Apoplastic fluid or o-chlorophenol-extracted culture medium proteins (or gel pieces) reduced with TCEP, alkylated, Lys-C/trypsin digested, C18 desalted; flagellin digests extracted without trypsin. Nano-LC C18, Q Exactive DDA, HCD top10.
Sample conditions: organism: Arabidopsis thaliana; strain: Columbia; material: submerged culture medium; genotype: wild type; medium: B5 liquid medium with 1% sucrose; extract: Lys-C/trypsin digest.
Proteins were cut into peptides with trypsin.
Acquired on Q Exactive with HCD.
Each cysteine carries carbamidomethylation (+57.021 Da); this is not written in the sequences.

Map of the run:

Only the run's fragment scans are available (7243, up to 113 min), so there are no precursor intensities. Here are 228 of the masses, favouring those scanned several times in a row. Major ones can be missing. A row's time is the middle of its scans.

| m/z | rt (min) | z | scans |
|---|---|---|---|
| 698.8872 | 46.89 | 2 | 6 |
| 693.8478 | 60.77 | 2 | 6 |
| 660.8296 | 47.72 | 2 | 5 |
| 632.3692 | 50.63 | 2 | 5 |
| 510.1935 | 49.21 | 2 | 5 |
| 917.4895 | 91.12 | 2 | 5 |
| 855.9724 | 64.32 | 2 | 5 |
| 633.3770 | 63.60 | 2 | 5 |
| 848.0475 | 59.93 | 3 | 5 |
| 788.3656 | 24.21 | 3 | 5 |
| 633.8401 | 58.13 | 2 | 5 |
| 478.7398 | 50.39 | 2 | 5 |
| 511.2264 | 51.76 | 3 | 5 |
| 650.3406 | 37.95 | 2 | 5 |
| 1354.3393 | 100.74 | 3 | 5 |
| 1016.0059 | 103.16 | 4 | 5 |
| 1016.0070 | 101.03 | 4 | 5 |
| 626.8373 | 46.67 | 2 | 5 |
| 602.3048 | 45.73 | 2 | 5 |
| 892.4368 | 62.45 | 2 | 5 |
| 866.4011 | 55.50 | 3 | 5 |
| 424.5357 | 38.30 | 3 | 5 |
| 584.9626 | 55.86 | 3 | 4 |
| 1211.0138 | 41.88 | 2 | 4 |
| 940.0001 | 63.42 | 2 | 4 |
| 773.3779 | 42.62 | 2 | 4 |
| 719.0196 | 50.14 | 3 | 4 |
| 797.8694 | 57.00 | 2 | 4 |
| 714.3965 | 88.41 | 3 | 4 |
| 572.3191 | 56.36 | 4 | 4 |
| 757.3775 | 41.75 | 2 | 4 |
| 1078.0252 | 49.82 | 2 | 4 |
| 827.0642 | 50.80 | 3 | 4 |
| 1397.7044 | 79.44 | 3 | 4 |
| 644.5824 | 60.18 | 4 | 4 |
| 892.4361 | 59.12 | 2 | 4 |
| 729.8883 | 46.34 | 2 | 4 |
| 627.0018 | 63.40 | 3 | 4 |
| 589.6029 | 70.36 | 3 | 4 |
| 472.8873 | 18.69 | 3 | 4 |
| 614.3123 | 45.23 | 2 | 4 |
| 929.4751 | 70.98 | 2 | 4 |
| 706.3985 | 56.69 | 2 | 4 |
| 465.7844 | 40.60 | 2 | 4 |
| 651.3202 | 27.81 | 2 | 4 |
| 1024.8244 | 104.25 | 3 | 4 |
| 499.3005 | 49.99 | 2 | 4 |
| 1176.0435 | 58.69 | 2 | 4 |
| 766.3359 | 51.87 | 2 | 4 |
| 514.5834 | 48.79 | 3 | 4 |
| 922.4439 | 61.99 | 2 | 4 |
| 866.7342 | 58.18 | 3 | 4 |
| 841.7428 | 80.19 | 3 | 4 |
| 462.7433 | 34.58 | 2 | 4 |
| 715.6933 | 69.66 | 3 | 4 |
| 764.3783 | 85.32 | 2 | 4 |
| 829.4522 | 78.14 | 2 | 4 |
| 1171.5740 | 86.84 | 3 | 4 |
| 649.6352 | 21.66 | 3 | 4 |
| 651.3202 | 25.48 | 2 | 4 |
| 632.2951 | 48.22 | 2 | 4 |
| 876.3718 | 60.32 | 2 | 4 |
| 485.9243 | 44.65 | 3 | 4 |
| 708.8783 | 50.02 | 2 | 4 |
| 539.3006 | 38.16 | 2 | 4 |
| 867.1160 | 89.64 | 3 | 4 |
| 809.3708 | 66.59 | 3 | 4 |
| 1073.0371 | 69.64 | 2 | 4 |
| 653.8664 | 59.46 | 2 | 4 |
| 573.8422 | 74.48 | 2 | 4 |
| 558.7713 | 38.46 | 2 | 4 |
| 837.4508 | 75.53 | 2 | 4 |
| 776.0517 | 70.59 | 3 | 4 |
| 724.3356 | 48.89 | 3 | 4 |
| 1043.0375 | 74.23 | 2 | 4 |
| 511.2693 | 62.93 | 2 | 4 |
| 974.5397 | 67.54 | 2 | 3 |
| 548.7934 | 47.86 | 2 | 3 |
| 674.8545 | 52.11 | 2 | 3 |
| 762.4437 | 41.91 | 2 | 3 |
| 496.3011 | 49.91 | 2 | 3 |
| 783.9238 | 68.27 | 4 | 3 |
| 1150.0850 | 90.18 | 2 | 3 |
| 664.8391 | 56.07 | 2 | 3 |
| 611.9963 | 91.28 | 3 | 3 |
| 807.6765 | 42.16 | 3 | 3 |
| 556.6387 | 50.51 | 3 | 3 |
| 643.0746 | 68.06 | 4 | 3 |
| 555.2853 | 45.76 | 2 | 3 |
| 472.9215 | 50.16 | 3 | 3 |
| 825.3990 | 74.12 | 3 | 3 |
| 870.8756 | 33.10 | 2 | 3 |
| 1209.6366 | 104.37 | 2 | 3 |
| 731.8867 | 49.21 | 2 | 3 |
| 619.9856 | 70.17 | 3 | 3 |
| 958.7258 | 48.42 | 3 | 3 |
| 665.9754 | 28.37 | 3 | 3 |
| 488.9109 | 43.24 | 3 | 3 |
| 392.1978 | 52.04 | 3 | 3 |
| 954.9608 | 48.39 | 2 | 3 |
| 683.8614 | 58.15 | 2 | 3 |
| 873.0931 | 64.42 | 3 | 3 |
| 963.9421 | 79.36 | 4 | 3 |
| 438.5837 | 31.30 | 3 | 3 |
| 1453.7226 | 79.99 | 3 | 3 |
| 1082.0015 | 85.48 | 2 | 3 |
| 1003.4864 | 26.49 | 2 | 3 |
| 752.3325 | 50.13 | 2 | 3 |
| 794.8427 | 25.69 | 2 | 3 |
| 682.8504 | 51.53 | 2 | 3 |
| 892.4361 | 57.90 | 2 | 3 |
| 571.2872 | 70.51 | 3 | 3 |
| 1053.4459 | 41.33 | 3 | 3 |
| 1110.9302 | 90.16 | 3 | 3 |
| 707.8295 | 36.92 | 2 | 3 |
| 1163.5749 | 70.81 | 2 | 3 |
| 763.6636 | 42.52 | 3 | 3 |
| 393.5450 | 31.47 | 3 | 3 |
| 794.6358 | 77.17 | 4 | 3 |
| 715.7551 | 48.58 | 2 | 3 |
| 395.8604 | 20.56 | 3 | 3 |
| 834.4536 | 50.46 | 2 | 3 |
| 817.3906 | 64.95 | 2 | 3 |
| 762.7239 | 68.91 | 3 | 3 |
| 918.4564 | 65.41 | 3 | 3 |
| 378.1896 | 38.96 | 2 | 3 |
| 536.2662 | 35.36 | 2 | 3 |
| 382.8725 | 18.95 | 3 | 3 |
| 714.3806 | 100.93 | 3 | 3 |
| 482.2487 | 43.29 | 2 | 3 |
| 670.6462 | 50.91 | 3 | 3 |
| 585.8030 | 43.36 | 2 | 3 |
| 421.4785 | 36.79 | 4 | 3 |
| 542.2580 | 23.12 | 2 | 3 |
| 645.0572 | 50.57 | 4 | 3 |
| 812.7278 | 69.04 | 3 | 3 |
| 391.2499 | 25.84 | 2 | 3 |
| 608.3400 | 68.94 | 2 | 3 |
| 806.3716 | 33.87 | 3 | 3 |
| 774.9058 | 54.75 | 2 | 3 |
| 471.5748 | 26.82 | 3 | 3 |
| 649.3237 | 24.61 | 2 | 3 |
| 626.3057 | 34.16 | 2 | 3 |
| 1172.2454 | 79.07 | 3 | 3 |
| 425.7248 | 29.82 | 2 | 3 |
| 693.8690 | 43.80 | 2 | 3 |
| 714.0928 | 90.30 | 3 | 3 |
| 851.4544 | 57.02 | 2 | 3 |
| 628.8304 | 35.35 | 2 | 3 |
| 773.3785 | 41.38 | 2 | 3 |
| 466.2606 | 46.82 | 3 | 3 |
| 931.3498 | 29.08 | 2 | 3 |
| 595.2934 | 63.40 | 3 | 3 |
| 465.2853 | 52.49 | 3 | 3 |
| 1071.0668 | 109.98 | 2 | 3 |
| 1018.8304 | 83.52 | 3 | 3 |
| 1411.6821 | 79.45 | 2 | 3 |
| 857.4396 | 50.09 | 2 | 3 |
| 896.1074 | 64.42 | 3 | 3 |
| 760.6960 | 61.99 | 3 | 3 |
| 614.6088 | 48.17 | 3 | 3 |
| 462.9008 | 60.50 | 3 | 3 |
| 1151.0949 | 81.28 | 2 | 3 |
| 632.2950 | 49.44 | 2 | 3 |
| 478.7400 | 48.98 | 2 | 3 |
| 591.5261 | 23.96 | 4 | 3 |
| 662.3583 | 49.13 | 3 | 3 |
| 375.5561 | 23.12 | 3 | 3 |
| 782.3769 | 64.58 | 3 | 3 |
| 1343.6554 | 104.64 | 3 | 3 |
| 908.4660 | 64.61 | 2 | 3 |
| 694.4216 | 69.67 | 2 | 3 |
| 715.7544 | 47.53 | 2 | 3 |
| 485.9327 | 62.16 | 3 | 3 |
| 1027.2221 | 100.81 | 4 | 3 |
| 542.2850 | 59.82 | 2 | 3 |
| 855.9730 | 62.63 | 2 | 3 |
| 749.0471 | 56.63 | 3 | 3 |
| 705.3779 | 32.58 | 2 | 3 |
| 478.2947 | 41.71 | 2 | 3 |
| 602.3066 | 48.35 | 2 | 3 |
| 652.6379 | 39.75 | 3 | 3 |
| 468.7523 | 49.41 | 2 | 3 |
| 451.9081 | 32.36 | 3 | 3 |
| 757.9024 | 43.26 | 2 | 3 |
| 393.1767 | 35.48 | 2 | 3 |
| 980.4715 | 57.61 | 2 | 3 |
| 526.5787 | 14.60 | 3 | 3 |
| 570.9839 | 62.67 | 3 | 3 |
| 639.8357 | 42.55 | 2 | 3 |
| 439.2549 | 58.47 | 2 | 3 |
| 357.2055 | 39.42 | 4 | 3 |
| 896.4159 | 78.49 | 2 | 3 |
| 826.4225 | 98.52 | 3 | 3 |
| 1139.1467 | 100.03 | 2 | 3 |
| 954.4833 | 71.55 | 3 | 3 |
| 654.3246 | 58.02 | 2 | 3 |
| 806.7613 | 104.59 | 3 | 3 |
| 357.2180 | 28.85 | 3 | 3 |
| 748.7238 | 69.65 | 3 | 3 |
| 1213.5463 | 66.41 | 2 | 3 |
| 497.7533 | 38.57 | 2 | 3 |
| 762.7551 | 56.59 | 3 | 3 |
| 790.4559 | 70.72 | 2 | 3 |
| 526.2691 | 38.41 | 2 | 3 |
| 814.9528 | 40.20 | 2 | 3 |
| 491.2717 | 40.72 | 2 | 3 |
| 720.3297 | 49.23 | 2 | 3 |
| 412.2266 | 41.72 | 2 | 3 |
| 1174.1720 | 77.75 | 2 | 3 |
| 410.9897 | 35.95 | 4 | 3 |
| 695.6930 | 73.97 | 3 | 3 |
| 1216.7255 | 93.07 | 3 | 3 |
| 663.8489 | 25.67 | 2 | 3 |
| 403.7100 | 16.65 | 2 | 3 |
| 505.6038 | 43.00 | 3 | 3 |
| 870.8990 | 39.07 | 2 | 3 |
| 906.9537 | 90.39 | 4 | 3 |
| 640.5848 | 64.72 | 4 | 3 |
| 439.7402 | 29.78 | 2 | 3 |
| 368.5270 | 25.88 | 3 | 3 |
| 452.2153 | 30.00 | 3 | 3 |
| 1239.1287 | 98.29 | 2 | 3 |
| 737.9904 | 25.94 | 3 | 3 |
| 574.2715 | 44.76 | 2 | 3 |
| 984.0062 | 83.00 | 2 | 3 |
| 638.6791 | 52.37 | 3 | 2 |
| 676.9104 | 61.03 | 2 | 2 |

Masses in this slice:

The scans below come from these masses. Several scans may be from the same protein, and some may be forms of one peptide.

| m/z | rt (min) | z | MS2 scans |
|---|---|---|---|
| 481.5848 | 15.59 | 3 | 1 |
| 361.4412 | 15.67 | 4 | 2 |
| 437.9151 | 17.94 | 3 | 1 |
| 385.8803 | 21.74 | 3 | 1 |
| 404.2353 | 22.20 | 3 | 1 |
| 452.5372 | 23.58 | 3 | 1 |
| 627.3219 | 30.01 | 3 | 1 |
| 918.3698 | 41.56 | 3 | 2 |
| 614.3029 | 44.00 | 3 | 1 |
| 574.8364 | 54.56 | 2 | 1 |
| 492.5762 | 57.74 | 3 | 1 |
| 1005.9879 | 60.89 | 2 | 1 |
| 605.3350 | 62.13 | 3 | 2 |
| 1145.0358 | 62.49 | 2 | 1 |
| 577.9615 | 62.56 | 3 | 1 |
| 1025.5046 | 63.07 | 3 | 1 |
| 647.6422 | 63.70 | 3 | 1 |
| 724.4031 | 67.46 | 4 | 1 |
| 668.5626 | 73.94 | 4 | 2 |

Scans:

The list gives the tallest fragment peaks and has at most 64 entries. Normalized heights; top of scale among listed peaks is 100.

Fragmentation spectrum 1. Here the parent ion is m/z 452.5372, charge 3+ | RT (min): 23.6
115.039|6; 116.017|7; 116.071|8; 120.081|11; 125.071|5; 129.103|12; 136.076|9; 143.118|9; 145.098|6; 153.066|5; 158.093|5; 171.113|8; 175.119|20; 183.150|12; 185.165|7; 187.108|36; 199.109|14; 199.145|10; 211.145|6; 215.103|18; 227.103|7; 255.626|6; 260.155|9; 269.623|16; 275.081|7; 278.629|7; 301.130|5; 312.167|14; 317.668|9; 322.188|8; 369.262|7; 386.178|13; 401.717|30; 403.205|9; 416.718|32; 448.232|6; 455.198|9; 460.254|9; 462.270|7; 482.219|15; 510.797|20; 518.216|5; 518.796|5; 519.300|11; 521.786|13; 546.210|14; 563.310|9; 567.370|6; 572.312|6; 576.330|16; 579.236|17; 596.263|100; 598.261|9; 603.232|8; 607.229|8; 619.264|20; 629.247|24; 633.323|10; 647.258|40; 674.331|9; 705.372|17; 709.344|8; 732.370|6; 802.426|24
Best candidate: DRGGCTINCFR
ID confidence: confident
From: hypothetical protein (AN1_LOCUS16578, A0A654FK09, Arabidopsis thaliana)
Annotated peaks:
120.081 → imm(F)
158.093 → y1-17
175.119 → y1
275.081 → GGC internal
322.188 → y2
386.178 → b4
482.219 → y3
518.216 → a5
546.210 → b5
579.236 → y4-17
596.263 → y4
619.264 → a6
629.247 → b6-18
647.258 → b6
709.344 → y5

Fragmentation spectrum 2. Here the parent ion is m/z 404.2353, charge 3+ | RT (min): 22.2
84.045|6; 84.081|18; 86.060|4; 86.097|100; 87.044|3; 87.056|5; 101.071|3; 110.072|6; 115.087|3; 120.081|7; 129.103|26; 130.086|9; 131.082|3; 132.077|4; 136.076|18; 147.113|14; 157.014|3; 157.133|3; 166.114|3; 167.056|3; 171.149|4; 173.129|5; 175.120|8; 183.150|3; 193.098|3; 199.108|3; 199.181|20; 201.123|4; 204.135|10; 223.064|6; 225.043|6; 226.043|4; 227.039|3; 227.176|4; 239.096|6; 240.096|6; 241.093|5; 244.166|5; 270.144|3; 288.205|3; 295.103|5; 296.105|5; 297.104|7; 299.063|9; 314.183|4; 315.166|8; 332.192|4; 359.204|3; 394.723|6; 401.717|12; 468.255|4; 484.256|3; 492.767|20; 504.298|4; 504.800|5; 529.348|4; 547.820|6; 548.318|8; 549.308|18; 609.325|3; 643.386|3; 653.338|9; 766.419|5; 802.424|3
Best candidate: LLLRGPNDQGK
ID confidence: fairly confident
From: hypothetical protein (AT9943_LOCUS17021, A0A7G2F1H0, Arabidopsis thaliana)
Annotated peaks:
84.045 → imm(Q-17)
84.081 → imm(K-17)
86.097 → imm(L/I)
87.056 → imm(N)
101.071 → imm(Q)
129.103 → y1-18
130.086 → y1-17
147.113 → y1
199.181 → a2
204.135 → y2
227.176 → b2
314.183 → y3-18
315.166 → y3-17
332.192 → y3
484.256 → y9-17^2+
492.767 → y9^2+
549.308 → y10^2+

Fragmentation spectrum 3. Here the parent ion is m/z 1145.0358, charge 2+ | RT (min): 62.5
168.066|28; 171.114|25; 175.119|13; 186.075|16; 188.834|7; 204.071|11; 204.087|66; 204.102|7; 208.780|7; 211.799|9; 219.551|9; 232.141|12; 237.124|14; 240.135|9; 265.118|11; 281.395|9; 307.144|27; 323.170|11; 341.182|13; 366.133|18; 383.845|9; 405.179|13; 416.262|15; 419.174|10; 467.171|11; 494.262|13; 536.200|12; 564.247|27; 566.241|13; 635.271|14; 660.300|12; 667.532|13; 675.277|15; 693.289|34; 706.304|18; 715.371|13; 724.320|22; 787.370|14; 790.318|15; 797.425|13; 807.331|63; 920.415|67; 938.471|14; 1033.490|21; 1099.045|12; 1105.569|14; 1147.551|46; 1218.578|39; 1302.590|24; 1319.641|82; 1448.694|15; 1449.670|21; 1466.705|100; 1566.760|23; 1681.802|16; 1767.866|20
Best candidate: VASTYSDVFTANILNEEQCK
ID confidence: confident
From: Leucine aminopeptidase 1 (LAP1, P30184, Arabidopsis thaliana)
Annotated peaks:
171.114 → b2
237.124 → TY-28 internal
240.135 → b3-18
265.118 → TY internal
307.144 → y2
341.182 → b4-18
366.133 → YSD internal
564.247 → y4
675.277 → y5-18
693.289 → y5
706.304 → b7-18
724.320 → b7
790.318 → y6-17
807.331 → y6
920.415 → y7
1033.490 → y8
1147.551 → y9
1218.578 → y10
1302.590 → y11-17
1319.641 → y11
1448.694 → y12-18
1449.670 → y12-17
1466.705 → y12

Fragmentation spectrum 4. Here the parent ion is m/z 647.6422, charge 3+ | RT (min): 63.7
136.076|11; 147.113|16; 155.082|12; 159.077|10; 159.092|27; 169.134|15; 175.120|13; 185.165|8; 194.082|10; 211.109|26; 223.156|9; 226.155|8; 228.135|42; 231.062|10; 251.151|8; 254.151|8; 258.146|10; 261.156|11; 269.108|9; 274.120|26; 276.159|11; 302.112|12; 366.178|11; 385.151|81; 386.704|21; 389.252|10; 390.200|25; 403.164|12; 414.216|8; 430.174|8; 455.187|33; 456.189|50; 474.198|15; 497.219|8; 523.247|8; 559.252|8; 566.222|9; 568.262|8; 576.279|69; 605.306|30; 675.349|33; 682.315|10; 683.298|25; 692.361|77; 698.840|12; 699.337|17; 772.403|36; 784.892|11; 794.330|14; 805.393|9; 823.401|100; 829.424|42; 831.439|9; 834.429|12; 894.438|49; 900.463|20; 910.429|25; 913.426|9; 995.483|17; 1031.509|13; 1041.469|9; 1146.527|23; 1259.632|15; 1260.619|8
Best candidate: VQWMHIDMAGPVWNEK
ID confidence: confident
From: Leucine aminopeptidase 1 (LAP1, P30184, Arabidopsis thaliana)
Annotated peaks:
147.113 → y1
159.092 → imm(W)
211.109 → b2-17
228.135 → b2
254.151 → GPV internal
258.146 → y2-18
276.159 → y2
366.178 → HID internal
386.704 → y6^2+
390.200 → y3
414.216 → b3
430.174 → WNE internal
455.187 → WMH internal
497.219 → MHID internal
559.252 → y4-17
576.279 → y4
675.349 → y5
682.315 → b5
698.840 → y12^2+
699.337 → y12^2+ 13C
772.403 → y6
829.424 → y7
900.463 → y8
910.429 → b7
1031.509 → y9
1041.469 → b8
1146.527 → y10

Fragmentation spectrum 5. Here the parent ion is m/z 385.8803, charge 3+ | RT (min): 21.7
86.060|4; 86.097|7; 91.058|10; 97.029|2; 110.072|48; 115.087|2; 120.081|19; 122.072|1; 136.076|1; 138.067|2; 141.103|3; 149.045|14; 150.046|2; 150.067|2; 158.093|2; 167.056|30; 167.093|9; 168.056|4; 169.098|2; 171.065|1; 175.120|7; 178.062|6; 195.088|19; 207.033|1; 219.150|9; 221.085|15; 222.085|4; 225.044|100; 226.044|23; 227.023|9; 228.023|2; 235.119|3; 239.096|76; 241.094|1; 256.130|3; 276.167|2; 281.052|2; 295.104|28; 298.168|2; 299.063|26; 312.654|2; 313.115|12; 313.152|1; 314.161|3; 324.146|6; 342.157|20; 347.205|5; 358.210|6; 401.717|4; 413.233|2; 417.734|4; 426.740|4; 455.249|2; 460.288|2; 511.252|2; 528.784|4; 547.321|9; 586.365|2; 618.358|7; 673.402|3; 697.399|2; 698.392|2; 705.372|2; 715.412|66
Best candidate: VFGHPASIATR
ID confidence: confident
From: Glutathione S-transferase F2 (GSTF2, P46422, Arabidopsis thaliana)
Annotated peaks:
86.097 → imm(L/I)
110.072 → imm(H)
120.081 → imm(F)
158.093 → y1-17
175.120 → y1
219.150 → a2
256.130 → PAS internal
276.167 → y2
342.157 → FGH internal
347.205 → y3
358.210 → y7^2+
417.734 → y8-18^2+
426.740 → y8^2+
455.249 → y9^2+
460.288 → y4
528.784 → y10^2+
547.321 → y5
618.358 → y6
697.399 → y7-18
698.392 → y7-17
715.412 → y7

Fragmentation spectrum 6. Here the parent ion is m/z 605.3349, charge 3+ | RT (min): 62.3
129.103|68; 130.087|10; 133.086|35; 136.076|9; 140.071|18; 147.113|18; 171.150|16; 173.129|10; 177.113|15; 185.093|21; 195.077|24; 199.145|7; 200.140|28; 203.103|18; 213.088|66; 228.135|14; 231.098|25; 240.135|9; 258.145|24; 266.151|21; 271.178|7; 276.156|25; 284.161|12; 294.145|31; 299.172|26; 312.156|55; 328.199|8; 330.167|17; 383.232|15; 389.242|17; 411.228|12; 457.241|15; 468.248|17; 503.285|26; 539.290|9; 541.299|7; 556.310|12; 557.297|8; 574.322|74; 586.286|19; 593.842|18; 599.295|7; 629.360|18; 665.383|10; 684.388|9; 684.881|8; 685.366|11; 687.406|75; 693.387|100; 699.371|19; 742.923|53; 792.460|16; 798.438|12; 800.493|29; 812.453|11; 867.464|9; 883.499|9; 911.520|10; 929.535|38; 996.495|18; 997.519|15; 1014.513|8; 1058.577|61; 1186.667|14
Best candidate: ETVVGAAKEEIIANLEK
ID confidence: confident
From: Thioredoxin H3 (TRX3, Q42403, Arabidopsis thaliana)
Annotated peaks:
129.103 → y1-18
130.087 → y1-17
147.113 → y1
171.150 → VV-28 internal
199.145 → VV internal
200.140 → AK internal
203.103 → a2
213.088 → b2-18
228.135 → NL internal
231.098 → b2
258.145 → y2-18
271.178 → AAK internal
276.156 → y2
299.172 → IAN internal
312.156 → b3-18
328.199 → GAAK internal
330.167 → b3
389.242 → y3
411.228 → b4-18
468.248 → b5-18
503.285 → y4
539.290 → b6-18
556.310 → y5-18
557.297 → b6
574.322 → y5
593.842 → y10^2+
629.360 → y11^2+
684.388 → y13-18^2+
684.881 → y13-17^2+
687.406 → y6
693.387 → y13^2+
742.923 → y14^2+
792.460 → y15^2+
800.493 → y7
867.464 → b9-18
911.520 → y8-18
929.535 → y8
996.495 → b10-18
1014.513 → b10
1058.577 → y9
1186.667 → y10

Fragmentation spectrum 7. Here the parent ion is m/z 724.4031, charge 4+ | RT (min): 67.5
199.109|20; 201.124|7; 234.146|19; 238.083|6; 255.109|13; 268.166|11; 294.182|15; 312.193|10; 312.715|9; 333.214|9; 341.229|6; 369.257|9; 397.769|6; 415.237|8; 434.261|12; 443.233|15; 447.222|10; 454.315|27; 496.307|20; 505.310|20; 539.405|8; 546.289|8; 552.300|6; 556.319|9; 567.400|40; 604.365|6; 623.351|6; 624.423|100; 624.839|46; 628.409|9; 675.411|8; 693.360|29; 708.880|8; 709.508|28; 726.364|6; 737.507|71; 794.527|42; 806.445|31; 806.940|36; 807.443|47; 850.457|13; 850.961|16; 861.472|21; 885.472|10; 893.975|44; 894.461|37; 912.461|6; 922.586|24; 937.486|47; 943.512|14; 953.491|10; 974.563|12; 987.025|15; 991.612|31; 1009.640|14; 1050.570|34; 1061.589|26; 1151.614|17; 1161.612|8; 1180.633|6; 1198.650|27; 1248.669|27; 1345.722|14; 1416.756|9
Best candidate: RIALIGLGQSVSSPVAFHSLGEAVATVSK
ID confidence: fairly confident
From: Leucine aminopeptidase 1 (LAP1, P30184, Arabidopsis thaliana)
Annotated peaks:
201.124 → SL internal
234.146 → y2
268.166 → PVA internal
312.715 → b6^2+
333.214 → y3
341.229 → b3
369.257 → b7^2+
397.769 → b8^2+
415.237 → PVAF internal
434.261 → y4
454.315 → b4
496.307 → b10-18^2+
505.310 → b10^2+
539.405 → a5
567.400 → b5
604.365 → y6
624.423 → b6
675.411 → y7
708.880 → y14^2+
709.508 → a7
737.507 → b7
794.527 → b8
806.940 → y16^2+
807.443 → y16^2+ 13C
850.457 → y17^2+
850.961 → y17^2+ 13C
861.472 → y9
893.975 → y18^2+
922.586 → b9
943.512 → y19^2+
974.563 → y10
987.025 → y20^2+
991.612 → b10-18
1061.589 → y11
1180.633 → y12-18
1198.650 → y12
1345.722 → y13
1416.756 → y14

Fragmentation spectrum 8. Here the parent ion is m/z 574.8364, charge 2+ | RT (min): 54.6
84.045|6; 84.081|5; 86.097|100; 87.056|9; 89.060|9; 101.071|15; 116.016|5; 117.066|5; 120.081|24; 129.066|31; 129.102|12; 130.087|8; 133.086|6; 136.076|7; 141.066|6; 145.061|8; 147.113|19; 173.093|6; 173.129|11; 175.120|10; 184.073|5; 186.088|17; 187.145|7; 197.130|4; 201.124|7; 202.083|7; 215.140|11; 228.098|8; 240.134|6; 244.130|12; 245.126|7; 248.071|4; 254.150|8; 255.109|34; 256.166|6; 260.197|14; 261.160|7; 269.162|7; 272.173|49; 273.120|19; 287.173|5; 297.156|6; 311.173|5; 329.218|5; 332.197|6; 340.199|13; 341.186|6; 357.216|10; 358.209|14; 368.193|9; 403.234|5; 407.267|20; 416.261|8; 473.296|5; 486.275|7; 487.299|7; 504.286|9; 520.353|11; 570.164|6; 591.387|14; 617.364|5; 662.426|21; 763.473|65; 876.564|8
Best candidate: AGGSITAALFLK
ID confidence: confident
From: Leucine aminopeptidase 1 (LAP1, P30184, Arabidopsis thaliana) (or a close relative)
Annotated peaks:
84.081 → imm(K-17)
86.097 → imm(L/I)
101.071 → a2
117.066 → GS-28 internal
120.081 → imm(F)
129.066 → b2
129.102 → y1-18
130.087 → y1-17
145.061 → GS internal
147.113 → y1
173.093 → TA internal
173.129 → SI-28 internal
184.073 → GGS-18 internal
186.088 → b3
187.145 → IT-28 internal
197.130 → IT-18 internal
201.124 → SI internal
202.083 → GGS internal
215.140 → IT internal
244.130 → TAA internal
245.126 → a4
255.109 → b4-18
256.166 → AAL internal
260.197 → y2
261.160 → LF internal
273.120 → b4
332.197 → ALF internal
357.216 → ITAA internal
368.193 → b5-18
403.234 → AALF internal
407.267 → y3
473.296 → y9-18^2+
520.353 → y4
591.387 → y5
662.426 → y6
763.473 → y7
876.564 → y8

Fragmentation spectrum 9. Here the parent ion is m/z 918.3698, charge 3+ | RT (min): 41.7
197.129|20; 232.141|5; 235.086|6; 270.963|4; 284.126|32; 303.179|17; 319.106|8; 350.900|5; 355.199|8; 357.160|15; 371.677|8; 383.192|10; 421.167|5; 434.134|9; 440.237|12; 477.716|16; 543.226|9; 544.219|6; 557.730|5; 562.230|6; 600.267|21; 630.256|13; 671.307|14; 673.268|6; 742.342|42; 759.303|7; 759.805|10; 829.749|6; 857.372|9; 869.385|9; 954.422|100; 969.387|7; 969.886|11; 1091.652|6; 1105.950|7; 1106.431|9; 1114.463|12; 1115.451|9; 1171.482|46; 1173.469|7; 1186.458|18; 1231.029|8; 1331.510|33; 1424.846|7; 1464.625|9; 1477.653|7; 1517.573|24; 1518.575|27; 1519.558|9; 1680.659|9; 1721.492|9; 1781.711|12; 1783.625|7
Best candidate: ADPVCGTDGVTYWCGCPDAACHGAR
ID confidence: confident
From: hypothetical protein (AN1_LOCUS16578, A0A654FK09, Arabidopsis thaliana)
Annotated peaks:
197.129 → PV internal
284.126 → b3
303.179 → y3
319.106 → CGT internal
355.199 → a4
357.160 → PVC internal
371.677 → y7^2+
383.192 → b4
434.134 → CGTD internal
440.237 → y4
477.716 → y9^2+
543.226 → b5
557.730 → y10^2+
600.267 → y5
630.256 → PVCGTD internal
671.307 → y6
742.342 → y7
759.303 → y13^2+
759.805 → y13^2+ 13C
857.372 → y8
954.422 → y9
969.387 → y17^2+
969.886 → y17^2+ 13C
1105.950 → y20^2+
1114.463 → y10
1171.482 → y11
1331.510 → y12
1517.573 → y13
1518.575 → y13 13C
1680.659 → y14
1781.711 → y15

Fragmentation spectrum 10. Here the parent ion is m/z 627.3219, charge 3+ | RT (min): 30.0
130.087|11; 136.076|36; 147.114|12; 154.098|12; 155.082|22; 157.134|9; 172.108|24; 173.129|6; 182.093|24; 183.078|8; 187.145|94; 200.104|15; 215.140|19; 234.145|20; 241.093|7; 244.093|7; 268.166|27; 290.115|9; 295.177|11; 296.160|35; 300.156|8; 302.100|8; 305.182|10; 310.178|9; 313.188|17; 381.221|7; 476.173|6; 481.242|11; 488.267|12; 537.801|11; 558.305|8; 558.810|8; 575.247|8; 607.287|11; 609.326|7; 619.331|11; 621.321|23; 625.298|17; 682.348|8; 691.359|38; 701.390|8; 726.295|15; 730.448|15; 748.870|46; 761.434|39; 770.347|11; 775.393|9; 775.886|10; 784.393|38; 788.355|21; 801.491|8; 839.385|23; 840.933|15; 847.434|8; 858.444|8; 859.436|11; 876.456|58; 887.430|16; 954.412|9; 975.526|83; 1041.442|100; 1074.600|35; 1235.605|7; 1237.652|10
Best candidate: QAIADGSYVVDSNRVASK
ID confidence: confident
From: Negative regulator of flagellin synthesis (PSPTO_1925, Q885B0, Pseudomonas syringae)
Annotated peaks:
130.087 → y1-17
136.076 → imm(Y)
147.114 → y1
172.108 → a2
182.093 → b2-18
183.078 → b2-17
200.104 → b2
234.145 → y2
244.093 → ADG internal
295.177 → b3-18
296.160 → b3-17
300.156 → IAD internal
305.182 → y3
313.188 → b3
381.221 → y7^2+
481.242 → b5-18
488.267 → y9^2+
537.801 → y10^2+
619.331 → y11^2+
621.321 → prec-18^3+
625.298 → b7-18
682.348 → y13-18^2+
691.359 → y13^2+
748.870 → y14^2+
761.434 → y7
775.393 → y15-18^2+
775.886 → y15-17^2+
784.393 → y15^2+
788.355 → b8-18
840.933 → y16^2+
858.444 → y8-18
859.436 → y8-17
876.456 → y8
887.430 → b9-18
975.526 → y9
1074.600 → y10
1237.652 → y11
Probable co-eluting peptide: TISDLGDEDYK (2+, m/z 628.29): b2 215.140, y2 310.178, y6 726.295, y7 839.385, y8 954.412, y9 1041.442

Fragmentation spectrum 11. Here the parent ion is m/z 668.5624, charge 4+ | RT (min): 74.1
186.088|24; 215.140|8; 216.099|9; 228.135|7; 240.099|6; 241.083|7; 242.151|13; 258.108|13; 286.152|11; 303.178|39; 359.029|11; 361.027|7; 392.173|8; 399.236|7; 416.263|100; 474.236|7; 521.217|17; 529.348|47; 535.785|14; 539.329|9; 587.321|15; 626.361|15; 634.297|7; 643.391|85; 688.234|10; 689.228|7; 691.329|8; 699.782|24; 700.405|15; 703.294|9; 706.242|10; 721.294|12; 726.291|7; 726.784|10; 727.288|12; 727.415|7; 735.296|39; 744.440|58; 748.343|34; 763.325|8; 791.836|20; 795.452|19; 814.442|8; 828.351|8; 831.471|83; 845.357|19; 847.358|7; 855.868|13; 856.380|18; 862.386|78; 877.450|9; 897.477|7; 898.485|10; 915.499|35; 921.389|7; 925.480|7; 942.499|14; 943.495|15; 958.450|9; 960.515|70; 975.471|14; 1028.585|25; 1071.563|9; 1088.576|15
Best candidate: no confident match

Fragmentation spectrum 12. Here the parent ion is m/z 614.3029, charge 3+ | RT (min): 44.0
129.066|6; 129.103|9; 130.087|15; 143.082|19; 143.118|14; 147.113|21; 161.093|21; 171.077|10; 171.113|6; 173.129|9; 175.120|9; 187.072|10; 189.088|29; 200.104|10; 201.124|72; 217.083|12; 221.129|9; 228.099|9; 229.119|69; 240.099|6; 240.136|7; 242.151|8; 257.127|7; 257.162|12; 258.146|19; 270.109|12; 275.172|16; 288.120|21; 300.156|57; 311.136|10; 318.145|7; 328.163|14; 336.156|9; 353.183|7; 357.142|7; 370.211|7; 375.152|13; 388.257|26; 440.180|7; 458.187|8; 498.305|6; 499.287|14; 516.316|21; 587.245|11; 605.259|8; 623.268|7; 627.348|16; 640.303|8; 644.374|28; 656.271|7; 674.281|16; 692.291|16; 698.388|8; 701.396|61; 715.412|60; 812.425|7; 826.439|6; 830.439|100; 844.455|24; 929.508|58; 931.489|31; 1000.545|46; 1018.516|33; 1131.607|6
Best candidate: STGETFSLSSEAQQLQK
ID confidence: confident
From: Negative regulator of flagellin synthesis (PSPTO_1925, Q885B0, Pseudomonas syringae)
Annotated peaks:
129.103 → y1-18
130.087 → y1-17
147.113 → y1
161.093 → a2
171.077 → b2-18
189.088 → b2
228.099 → b3-18
257.162 → y2-18
258.146 → y2-17
270.109 → TGE-18 internal
275.172 → y2
288.120 → TGE internal
318.145 → TFS-18 internal
328.163 → AQQ internal
336.156 → TFS internal
357.142 → b4-18
370.211 → QQL internal
375.152 → b4
388.257 → y3
458.187 → b5-18
498.305 → y4-18
499.287 → y4-17
516.316 → y4
605.259 → b6-18
623.268 → b6
627.348 → y5-17
644.374 → y5
692.291 → b7-18
698.388 → y6-17
715.412 → y6
826.439 → y7-18
844.455 → y7
931.489 → y8
1018.516 → y9
1131.607 → y10
Probable co-eluting peptide: DLAVEGNEIIR (2+, m/z 614.83): y1 175.120, b2 229.119, b3 300.156, y6 701.396, y7 830.439, y8 929.508, y9 1000.545

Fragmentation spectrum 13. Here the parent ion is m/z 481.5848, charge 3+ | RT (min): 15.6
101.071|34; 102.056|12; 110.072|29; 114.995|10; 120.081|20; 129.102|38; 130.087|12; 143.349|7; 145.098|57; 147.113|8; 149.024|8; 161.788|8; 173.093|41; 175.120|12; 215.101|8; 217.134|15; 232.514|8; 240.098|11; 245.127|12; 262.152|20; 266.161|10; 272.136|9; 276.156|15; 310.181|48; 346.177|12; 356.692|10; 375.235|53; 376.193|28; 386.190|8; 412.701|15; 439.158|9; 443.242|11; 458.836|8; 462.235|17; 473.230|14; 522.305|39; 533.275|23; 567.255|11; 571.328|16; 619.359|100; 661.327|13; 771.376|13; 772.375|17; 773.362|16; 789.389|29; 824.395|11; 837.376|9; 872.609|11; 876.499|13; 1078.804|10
Best candidate: DGEHKKEPFLSR
ID confidence: confident
From: Glutathione S-transferase F2 (GSTF2, P46422, Arabidopsis thaliana) (or a close relative)
Annotated peaks:
102.056 → imm(E)
110.072 → imm(H)
120.081 → imm(F)
175.120 → y1
245.127 → y2-17
262.152 → y2
266.161 → HK internal
310.181 → y5^2+
375.235 → y3
412.701 → b7^2+
439.158 → b4
443.242 → y11^3+
522.305 → y4
567.255 → b5
571.328 → y9^2+
619.359 → y5
824.395 → b7
876.499 → y7

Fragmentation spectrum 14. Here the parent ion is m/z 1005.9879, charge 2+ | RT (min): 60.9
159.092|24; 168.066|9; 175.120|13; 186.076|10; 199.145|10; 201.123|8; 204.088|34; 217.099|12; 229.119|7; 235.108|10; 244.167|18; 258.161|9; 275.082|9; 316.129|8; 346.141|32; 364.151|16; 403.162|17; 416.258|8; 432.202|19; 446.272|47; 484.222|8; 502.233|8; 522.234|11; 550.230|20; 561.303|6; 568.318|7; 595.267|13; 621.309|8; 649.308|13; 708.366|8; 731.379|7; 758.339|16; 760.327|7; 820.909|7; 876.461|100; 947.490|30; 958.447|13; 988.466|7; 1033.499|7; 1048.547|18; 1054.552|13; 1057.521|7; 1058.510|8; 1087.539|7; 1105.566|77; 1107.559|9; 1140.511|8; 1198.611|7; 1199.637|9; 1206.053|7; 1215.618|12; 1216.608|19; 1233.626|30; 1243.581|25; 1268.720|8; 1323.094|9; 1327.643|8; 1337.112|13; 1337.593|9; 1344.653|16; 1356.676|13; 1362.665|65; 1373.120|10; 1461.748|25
Best candidate: FSEWVEQGTAPAFDASLR
ID confidence: fairly confident
From: hypothetical protein (AT9943_LOCUS17021, A0A7G2F1H0, Arabidopsis thaliana)
Annotated peaks:
159.092 → imm(W)
175.120 → y1
201.123 → SL internal
217.099 → b2-18
229.119 → VE internal
235.108 → b2
316.129 → EW internal
346.141 → b3-18
364.151 → b3
403.162 → SEW internal
446.272 → y4
502.233 → SEWV internal
522.234 → a4
550.230 → b4
561.303 → y5
621.309 → a5
649.308 → b5
708.366 → y6
731.379 → y14^2+
760.327 → b6-18
876.461 → y8
947.490 → y9
1048.547 → y10
1087.539 → y11-18
1105.566 → y11
1215.618 → y12-18
1216.608 → y12-17
1233.626 → y12
1344.653 → y13-18
1362.665 → y13
1461.748 → y14

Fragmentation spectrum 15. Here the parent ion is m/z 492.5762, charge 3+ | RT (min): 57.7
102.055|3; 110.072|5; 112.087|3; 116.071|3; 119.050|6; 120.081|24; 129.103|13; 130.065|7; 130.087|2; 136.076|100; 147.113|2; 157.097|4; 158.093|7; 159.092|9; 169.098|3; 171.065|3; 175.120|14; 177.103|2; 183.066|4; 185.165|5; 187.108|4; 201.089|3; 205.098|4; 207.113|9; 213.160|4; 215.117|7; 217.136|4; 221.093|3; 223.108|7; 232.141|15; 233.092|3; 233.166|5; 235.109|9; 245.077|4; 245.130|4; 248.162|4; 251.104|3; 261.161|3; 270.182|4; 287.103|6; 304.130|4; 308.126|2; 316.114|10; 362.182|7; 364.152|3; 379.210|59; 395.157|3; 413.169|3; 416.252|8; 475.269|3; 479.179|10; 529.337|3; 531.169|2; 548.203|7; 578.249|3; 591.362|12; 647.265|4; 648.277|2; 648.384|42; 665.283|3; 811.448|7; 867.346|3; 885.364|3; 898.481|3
Best candidate: YAEDVSYGVIFGR
ID confidence: confident
From: Leucine aminopeptidase 1 (LAP1, P30184, Arabidopsis thaliana)
Annotated peaks:
102.055 → imm(E)
112.087 → imm(R-17)
120.081 → imm(F)
129.103 → GV-28 internal
136.076 → imm(Y)
157.097 → GV internal
158.093 → y1-17
169.098 → VS-18 internal
175.120 → y1
177.103 → FG-28 internal
185.165 → VI-28 internal
187.108 → VS internal
201.089 → AE internal
205.098 → FG internal
207.113 → a2
213.160 → VI internal
215.117 → y2-17
221.093 → YG internal
223.108 → SY-28 internal
232.141 → y2
233.092 → SY-18 internal
233.166 → IF-28 internal
235.109 → b2
245.077 → ED internal
251.104 → SY internal
261.161 → IF internal
270.182 → GVI internal
308.126 → SYG internal
316.114 → AED internal
362.182 → y3-17
364.152 → b3
379.210 → y3
475.269 → y4-17
479.179 → b4
578.249 → b5
591.362 → y5
647.265 → b6-18
648.384 → y6
665.283 → b6
811.448 → y7
885.364 → b8
898.481 → y8

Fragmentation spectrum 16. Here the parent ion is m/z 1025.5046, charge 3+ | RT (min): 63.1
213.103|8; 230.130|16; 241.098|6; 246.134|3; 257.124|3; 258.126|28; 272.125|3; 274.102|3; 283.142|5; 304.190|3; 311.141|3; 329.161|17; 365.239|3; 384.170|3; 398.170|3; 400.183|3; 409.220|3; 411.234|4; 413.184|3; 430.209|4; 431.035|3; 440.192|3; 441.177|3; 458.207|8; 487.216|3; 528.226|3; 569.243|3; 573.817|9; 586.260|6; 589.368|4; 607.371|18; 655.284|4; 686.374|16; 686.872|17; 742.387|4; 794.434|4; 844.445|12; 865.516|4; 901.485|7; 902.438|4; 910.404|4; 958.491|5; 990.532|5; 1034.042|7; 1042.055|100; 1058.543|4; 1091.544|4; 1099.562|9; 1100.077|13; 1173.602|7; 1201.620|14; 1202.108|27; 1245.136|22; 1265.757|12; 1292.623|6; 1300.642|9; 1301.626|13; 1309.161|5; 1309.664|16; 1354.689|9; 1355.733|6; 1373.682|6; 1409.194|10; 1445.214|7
Best candidate: WAAEQSGFDPANITSQPQPEVVDLYRR
ID confidence: fairly confident
From: Glycine zipper family protein (PSPTO_4791, Q87VZ2, Pseudomonas syringae)
Annotated peaks:
230.130 → a2
258.126 → b2
272.125 → AAE internal
283.142 → PAN internal
304.190 → y4^2+
329.161 → b3
398.170 → DPAN internal
400.183 → AAEQ internal
411.234 → y6^2+
430.209 → a4
440.192 → b4-18
458.207 → b4
569.243 → b5-17
573.817 → y9^2+
586.260 → b5
607.371 → y4
655.284 → b6-18
686.374 → y11^2+
686.872 → y11^2+ 13C
844.445 → y14^2+
1042.055 → y18^2+
1099.562 → y19^2+
1201.620 → y21^2+
1245.136 → y22^2+
1300.642 → y23-17^2+
1309.161 → y23^2+
1354.689 → y11-17
1373.682 → y24^2+
1409.194 → y25^2+

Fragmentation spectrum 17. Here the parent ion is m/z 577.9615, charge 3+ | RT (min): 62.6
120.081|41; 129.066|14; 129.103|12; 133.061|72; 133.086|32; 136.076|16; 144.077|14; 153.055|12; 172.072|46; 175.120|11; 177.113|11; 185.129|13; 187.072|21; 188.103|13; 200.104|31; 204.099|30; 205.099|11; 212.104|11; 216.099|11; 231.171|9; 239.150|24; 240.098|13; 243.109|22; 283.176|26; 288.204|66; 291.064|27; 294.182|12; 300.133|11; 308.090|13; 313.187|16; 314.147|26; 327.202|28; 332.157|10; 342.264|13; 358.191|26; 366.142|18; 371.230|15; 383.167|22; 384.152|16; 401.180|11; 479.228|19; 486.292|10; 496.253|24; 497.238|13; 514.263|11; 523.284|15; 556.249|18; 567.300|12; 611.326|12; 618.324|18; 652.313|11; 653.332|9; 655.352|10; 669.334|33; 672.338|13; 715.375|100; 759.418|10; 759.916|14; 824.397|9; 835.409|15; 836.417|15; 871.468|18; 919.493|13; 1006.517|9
Best candidate: AHTLGLTQPN[+0.9840]STEPHK
ID confidence: doubtful
Competing matches: GAQGSTLFCKAHGGGKR [doubtful]; AHTLGLTQ[+0.9840]PNSTEPHK [doubtful]
From: Leucine aminopeptidase 1 (LAP1, P30184, Arabidopsis thaliana), if the peptide is right
Annotated peaks for the first candidate:
129.103 → y1-18
611.326 → y5
919.493 → b9

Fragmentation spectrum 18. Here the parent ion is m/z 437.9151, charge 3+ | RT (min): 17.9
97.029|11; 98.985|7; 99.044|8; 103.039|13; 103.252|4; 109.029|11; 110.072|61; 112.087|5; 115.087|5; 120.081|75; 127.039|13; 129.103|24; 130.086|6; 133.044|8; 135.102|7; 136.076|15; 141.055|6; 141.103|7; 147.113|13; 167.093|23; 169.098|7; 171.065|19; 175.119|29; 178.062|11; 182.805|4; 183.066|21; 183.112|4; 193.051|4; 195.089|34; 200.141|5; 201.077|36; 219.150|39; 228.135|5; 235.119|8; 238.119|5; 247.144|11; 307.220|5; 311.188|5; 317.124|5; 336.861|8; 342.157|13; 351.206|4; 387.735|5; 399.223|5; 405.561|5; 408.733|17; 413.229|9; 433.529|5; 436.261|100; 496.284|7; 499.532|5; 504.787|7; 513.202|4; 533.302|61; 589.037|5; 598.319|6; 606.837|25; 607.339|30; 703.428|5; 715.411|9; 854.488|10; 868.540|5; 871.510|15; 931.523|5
Compared with scan 5, this peptide measures about 156.10 Da heavier. Recurring here: scan 5's y1. Shifted by that mass, divided by the ion's charge: that scan's y5 to 703.428 (y6 here), y7 to 871.510 (y8 here), y7^2+ to 436.261 (y8^2+ here), y8^2+ to 504.787 (y9^2+ here), y9^2+ to 533.302 (y10^2+ here).
Best candidate: VFGHPASIATRR
ID confidence: confident
From: Glutathione S-transferase F2 (GSTF2, P46422, Arabidopsis thaliana)
Annotated peaks:
110.072 → imm(H)
112.087 → imm(R-17)
120.081 → imm(F)
141.103 → PA-28 internal
167.093 → GH-28 internal
169.098 → PA internal
175.119 → y1
195.089 → GH internal
219.150 → a2
235.119 → HP internal
247.144 → b2
336.861 → y9^3+
342.157 → FGH internal
387.735 → y7^2+
436.261 → y8^2+
496.284 → y9-17^2+
504.787 → y9^2+
533.302 → y10^2+
598.319 → y11-17^2+
606.837 → y11^2+
607.339 → y11^2+ 13C
703.428 → y6
854.488 → y8-17
871.510 → y8

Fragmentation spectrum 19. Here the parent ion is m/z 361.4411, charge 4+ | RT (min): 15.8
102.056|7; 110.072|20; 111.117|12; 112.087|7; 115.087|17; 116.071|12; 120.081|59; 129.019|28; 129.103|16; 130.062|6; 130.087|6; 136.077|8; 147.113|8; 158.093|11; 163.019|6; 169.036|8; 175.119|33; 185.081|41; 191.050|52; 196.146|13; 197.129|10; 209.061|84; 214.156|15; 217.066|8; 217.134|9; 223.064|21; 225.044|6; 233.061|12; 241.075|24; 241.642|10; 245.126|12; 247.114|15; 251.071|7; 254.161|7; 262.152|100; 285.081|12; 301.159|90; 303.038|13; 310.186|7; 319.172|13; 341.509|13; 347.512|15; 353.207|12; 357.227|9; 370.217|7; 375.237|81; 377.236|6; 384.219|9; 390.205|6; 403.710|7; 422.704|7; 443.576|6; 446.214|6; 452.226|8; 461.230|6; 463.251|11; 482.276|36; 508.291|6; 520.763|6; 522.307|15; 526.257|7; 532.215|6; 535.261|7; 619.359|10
The same neutral mass as scan 13, at another charge and at about the same time. Recurring here: that scan's y1, y2, y3, y4, y5 and y5^2+.
Best candidate: DGEHKKEPFLSR
ID confidence: fairly confident
From: Glutathione S-transferase F2 (GSTF2, P46422, Arabidopsis thaliana) (or a close relative)
Annotated peaks:
102.056 → imm(E)
110.072 → imm(H)
112.087 → imm(R-17)
120.081 → imm(F)
158.093 → y1-17
175.119 → y1
245.126 → y2-17
262.152 → y2
310.186 → y5^2+
357.227 → y3-18
375.237 → y3
452.226 → b8-18^2+
461.230 → b8^2+
522.307 → y4
619.359 → y5

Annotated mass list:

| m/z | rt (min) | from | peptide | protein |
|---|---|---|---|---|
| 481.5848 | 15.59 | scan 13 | DGEHKKEPFLSR | GSTF2 (or a close relative) |
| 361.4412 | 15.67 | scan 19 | DGEHKKEPFLSR | GSTF2 (or a close relative) |
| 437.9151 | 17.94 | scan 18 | VFGHPASIATRR | GSTF2 |
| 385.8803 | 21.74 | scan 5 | VFGHPASIATR | GSTF2 |
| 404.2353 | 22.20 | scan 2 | LLLRGPNDQGK | hypothetical protein (A0A7G2F1H0) |
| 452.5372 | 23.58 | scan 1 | DRGGCTINCFR | hypothetical protein (A0A654FK09) |
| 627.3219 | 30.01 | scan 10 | QAIADGSYVVDSNRVASK | Negative regulator of flagellin synthesis (Q885B0) |
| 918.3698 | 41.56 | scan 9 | ADPVCGTDGVTYWCGCPDAACHGAR | hypothetical protein (A0A654FK09) |
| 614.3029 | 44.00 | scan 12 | STGETFSLSSEAQQLQK | Negative regulator of flagellin synthesis (Q885B0) |
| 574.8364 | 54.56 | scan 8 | AGGSITAALFLK | LAP1 (or a close relative) |
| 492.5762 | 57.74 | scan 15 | YAEDVSYGVIFGR | LAP1 |
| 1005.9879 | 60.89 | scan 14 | FSEWVEQGTAPAFDASLR | hypothetical protein (A0A7G2F1H0) |
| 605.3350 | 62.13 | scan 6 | ETVVGAAKEEIIANLEK | TRX3 |
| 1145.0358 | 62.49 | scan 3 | VASTYSDVFTANILNEEQCK | LAP1 |
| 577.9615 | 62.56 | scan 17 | AHTLGLTQPN[+0.9840]STEPHK (only a guess) | LAP1, if the peptide is right |
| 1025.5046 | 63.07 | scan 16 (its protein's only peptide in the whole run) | WAAEQSGFDPANITSQPQPEVVDLYRR | Glycine zipper family protein (Q87VZ2) (rests on one peptide) |
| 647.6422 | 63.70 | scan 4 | VQWMHIDMAGPVWNEK | LAP1 |
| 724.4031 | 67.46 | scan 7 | RIALIGLGQSVSSPVAFHSLGEAVATVSK | LAP1 |
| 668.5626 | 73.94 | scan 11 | unassigned | - |

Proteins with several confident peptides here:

- Scans 1 and 9: 2 peptides of hypothetical protein (AN1_LOCUS16578, A0A654FK09, Arabidopsis thaliana). These scans cover residues 40-75 of its 117 residues.
- Scans 2 and 14: 2 peptides of hypothetical protein (AT9943_LOCUS17021, A0A7G2F1H0, Arabidopsis thaliana). These scans cover residues 382-399 and 440-450 of its 501 residues.
- Scans 3, 4, 7, 8 and 15: 5 peptides of Leucine aminopeptidase 1 (LAP1, P30184, Arabidopsis thaliana). These scans cover residues 96-124, 194-206, 228-247, 465-476 and 483-498 of its 520 residues. 1 of the peptides could also come from a close relative. Scan 17 may belong here too.
- Scans 5, 13, 18 and 19: 3 peptides of Glutathione S-transferase F2 (GSTF2, P46422, Arabidopsis thaliana). These scans cover residues 6-17 and 38-49 of its 212 residues. 1 of the peptides could also come from a close relative.
- Scans 10 and 12: 2 peptides of Negative regulator of flagellin synthesis (PSPTO_1925, Q885B0, Pseudomonas syringae). These scans cover residues 42-58 and 79-96 of its 104 residues.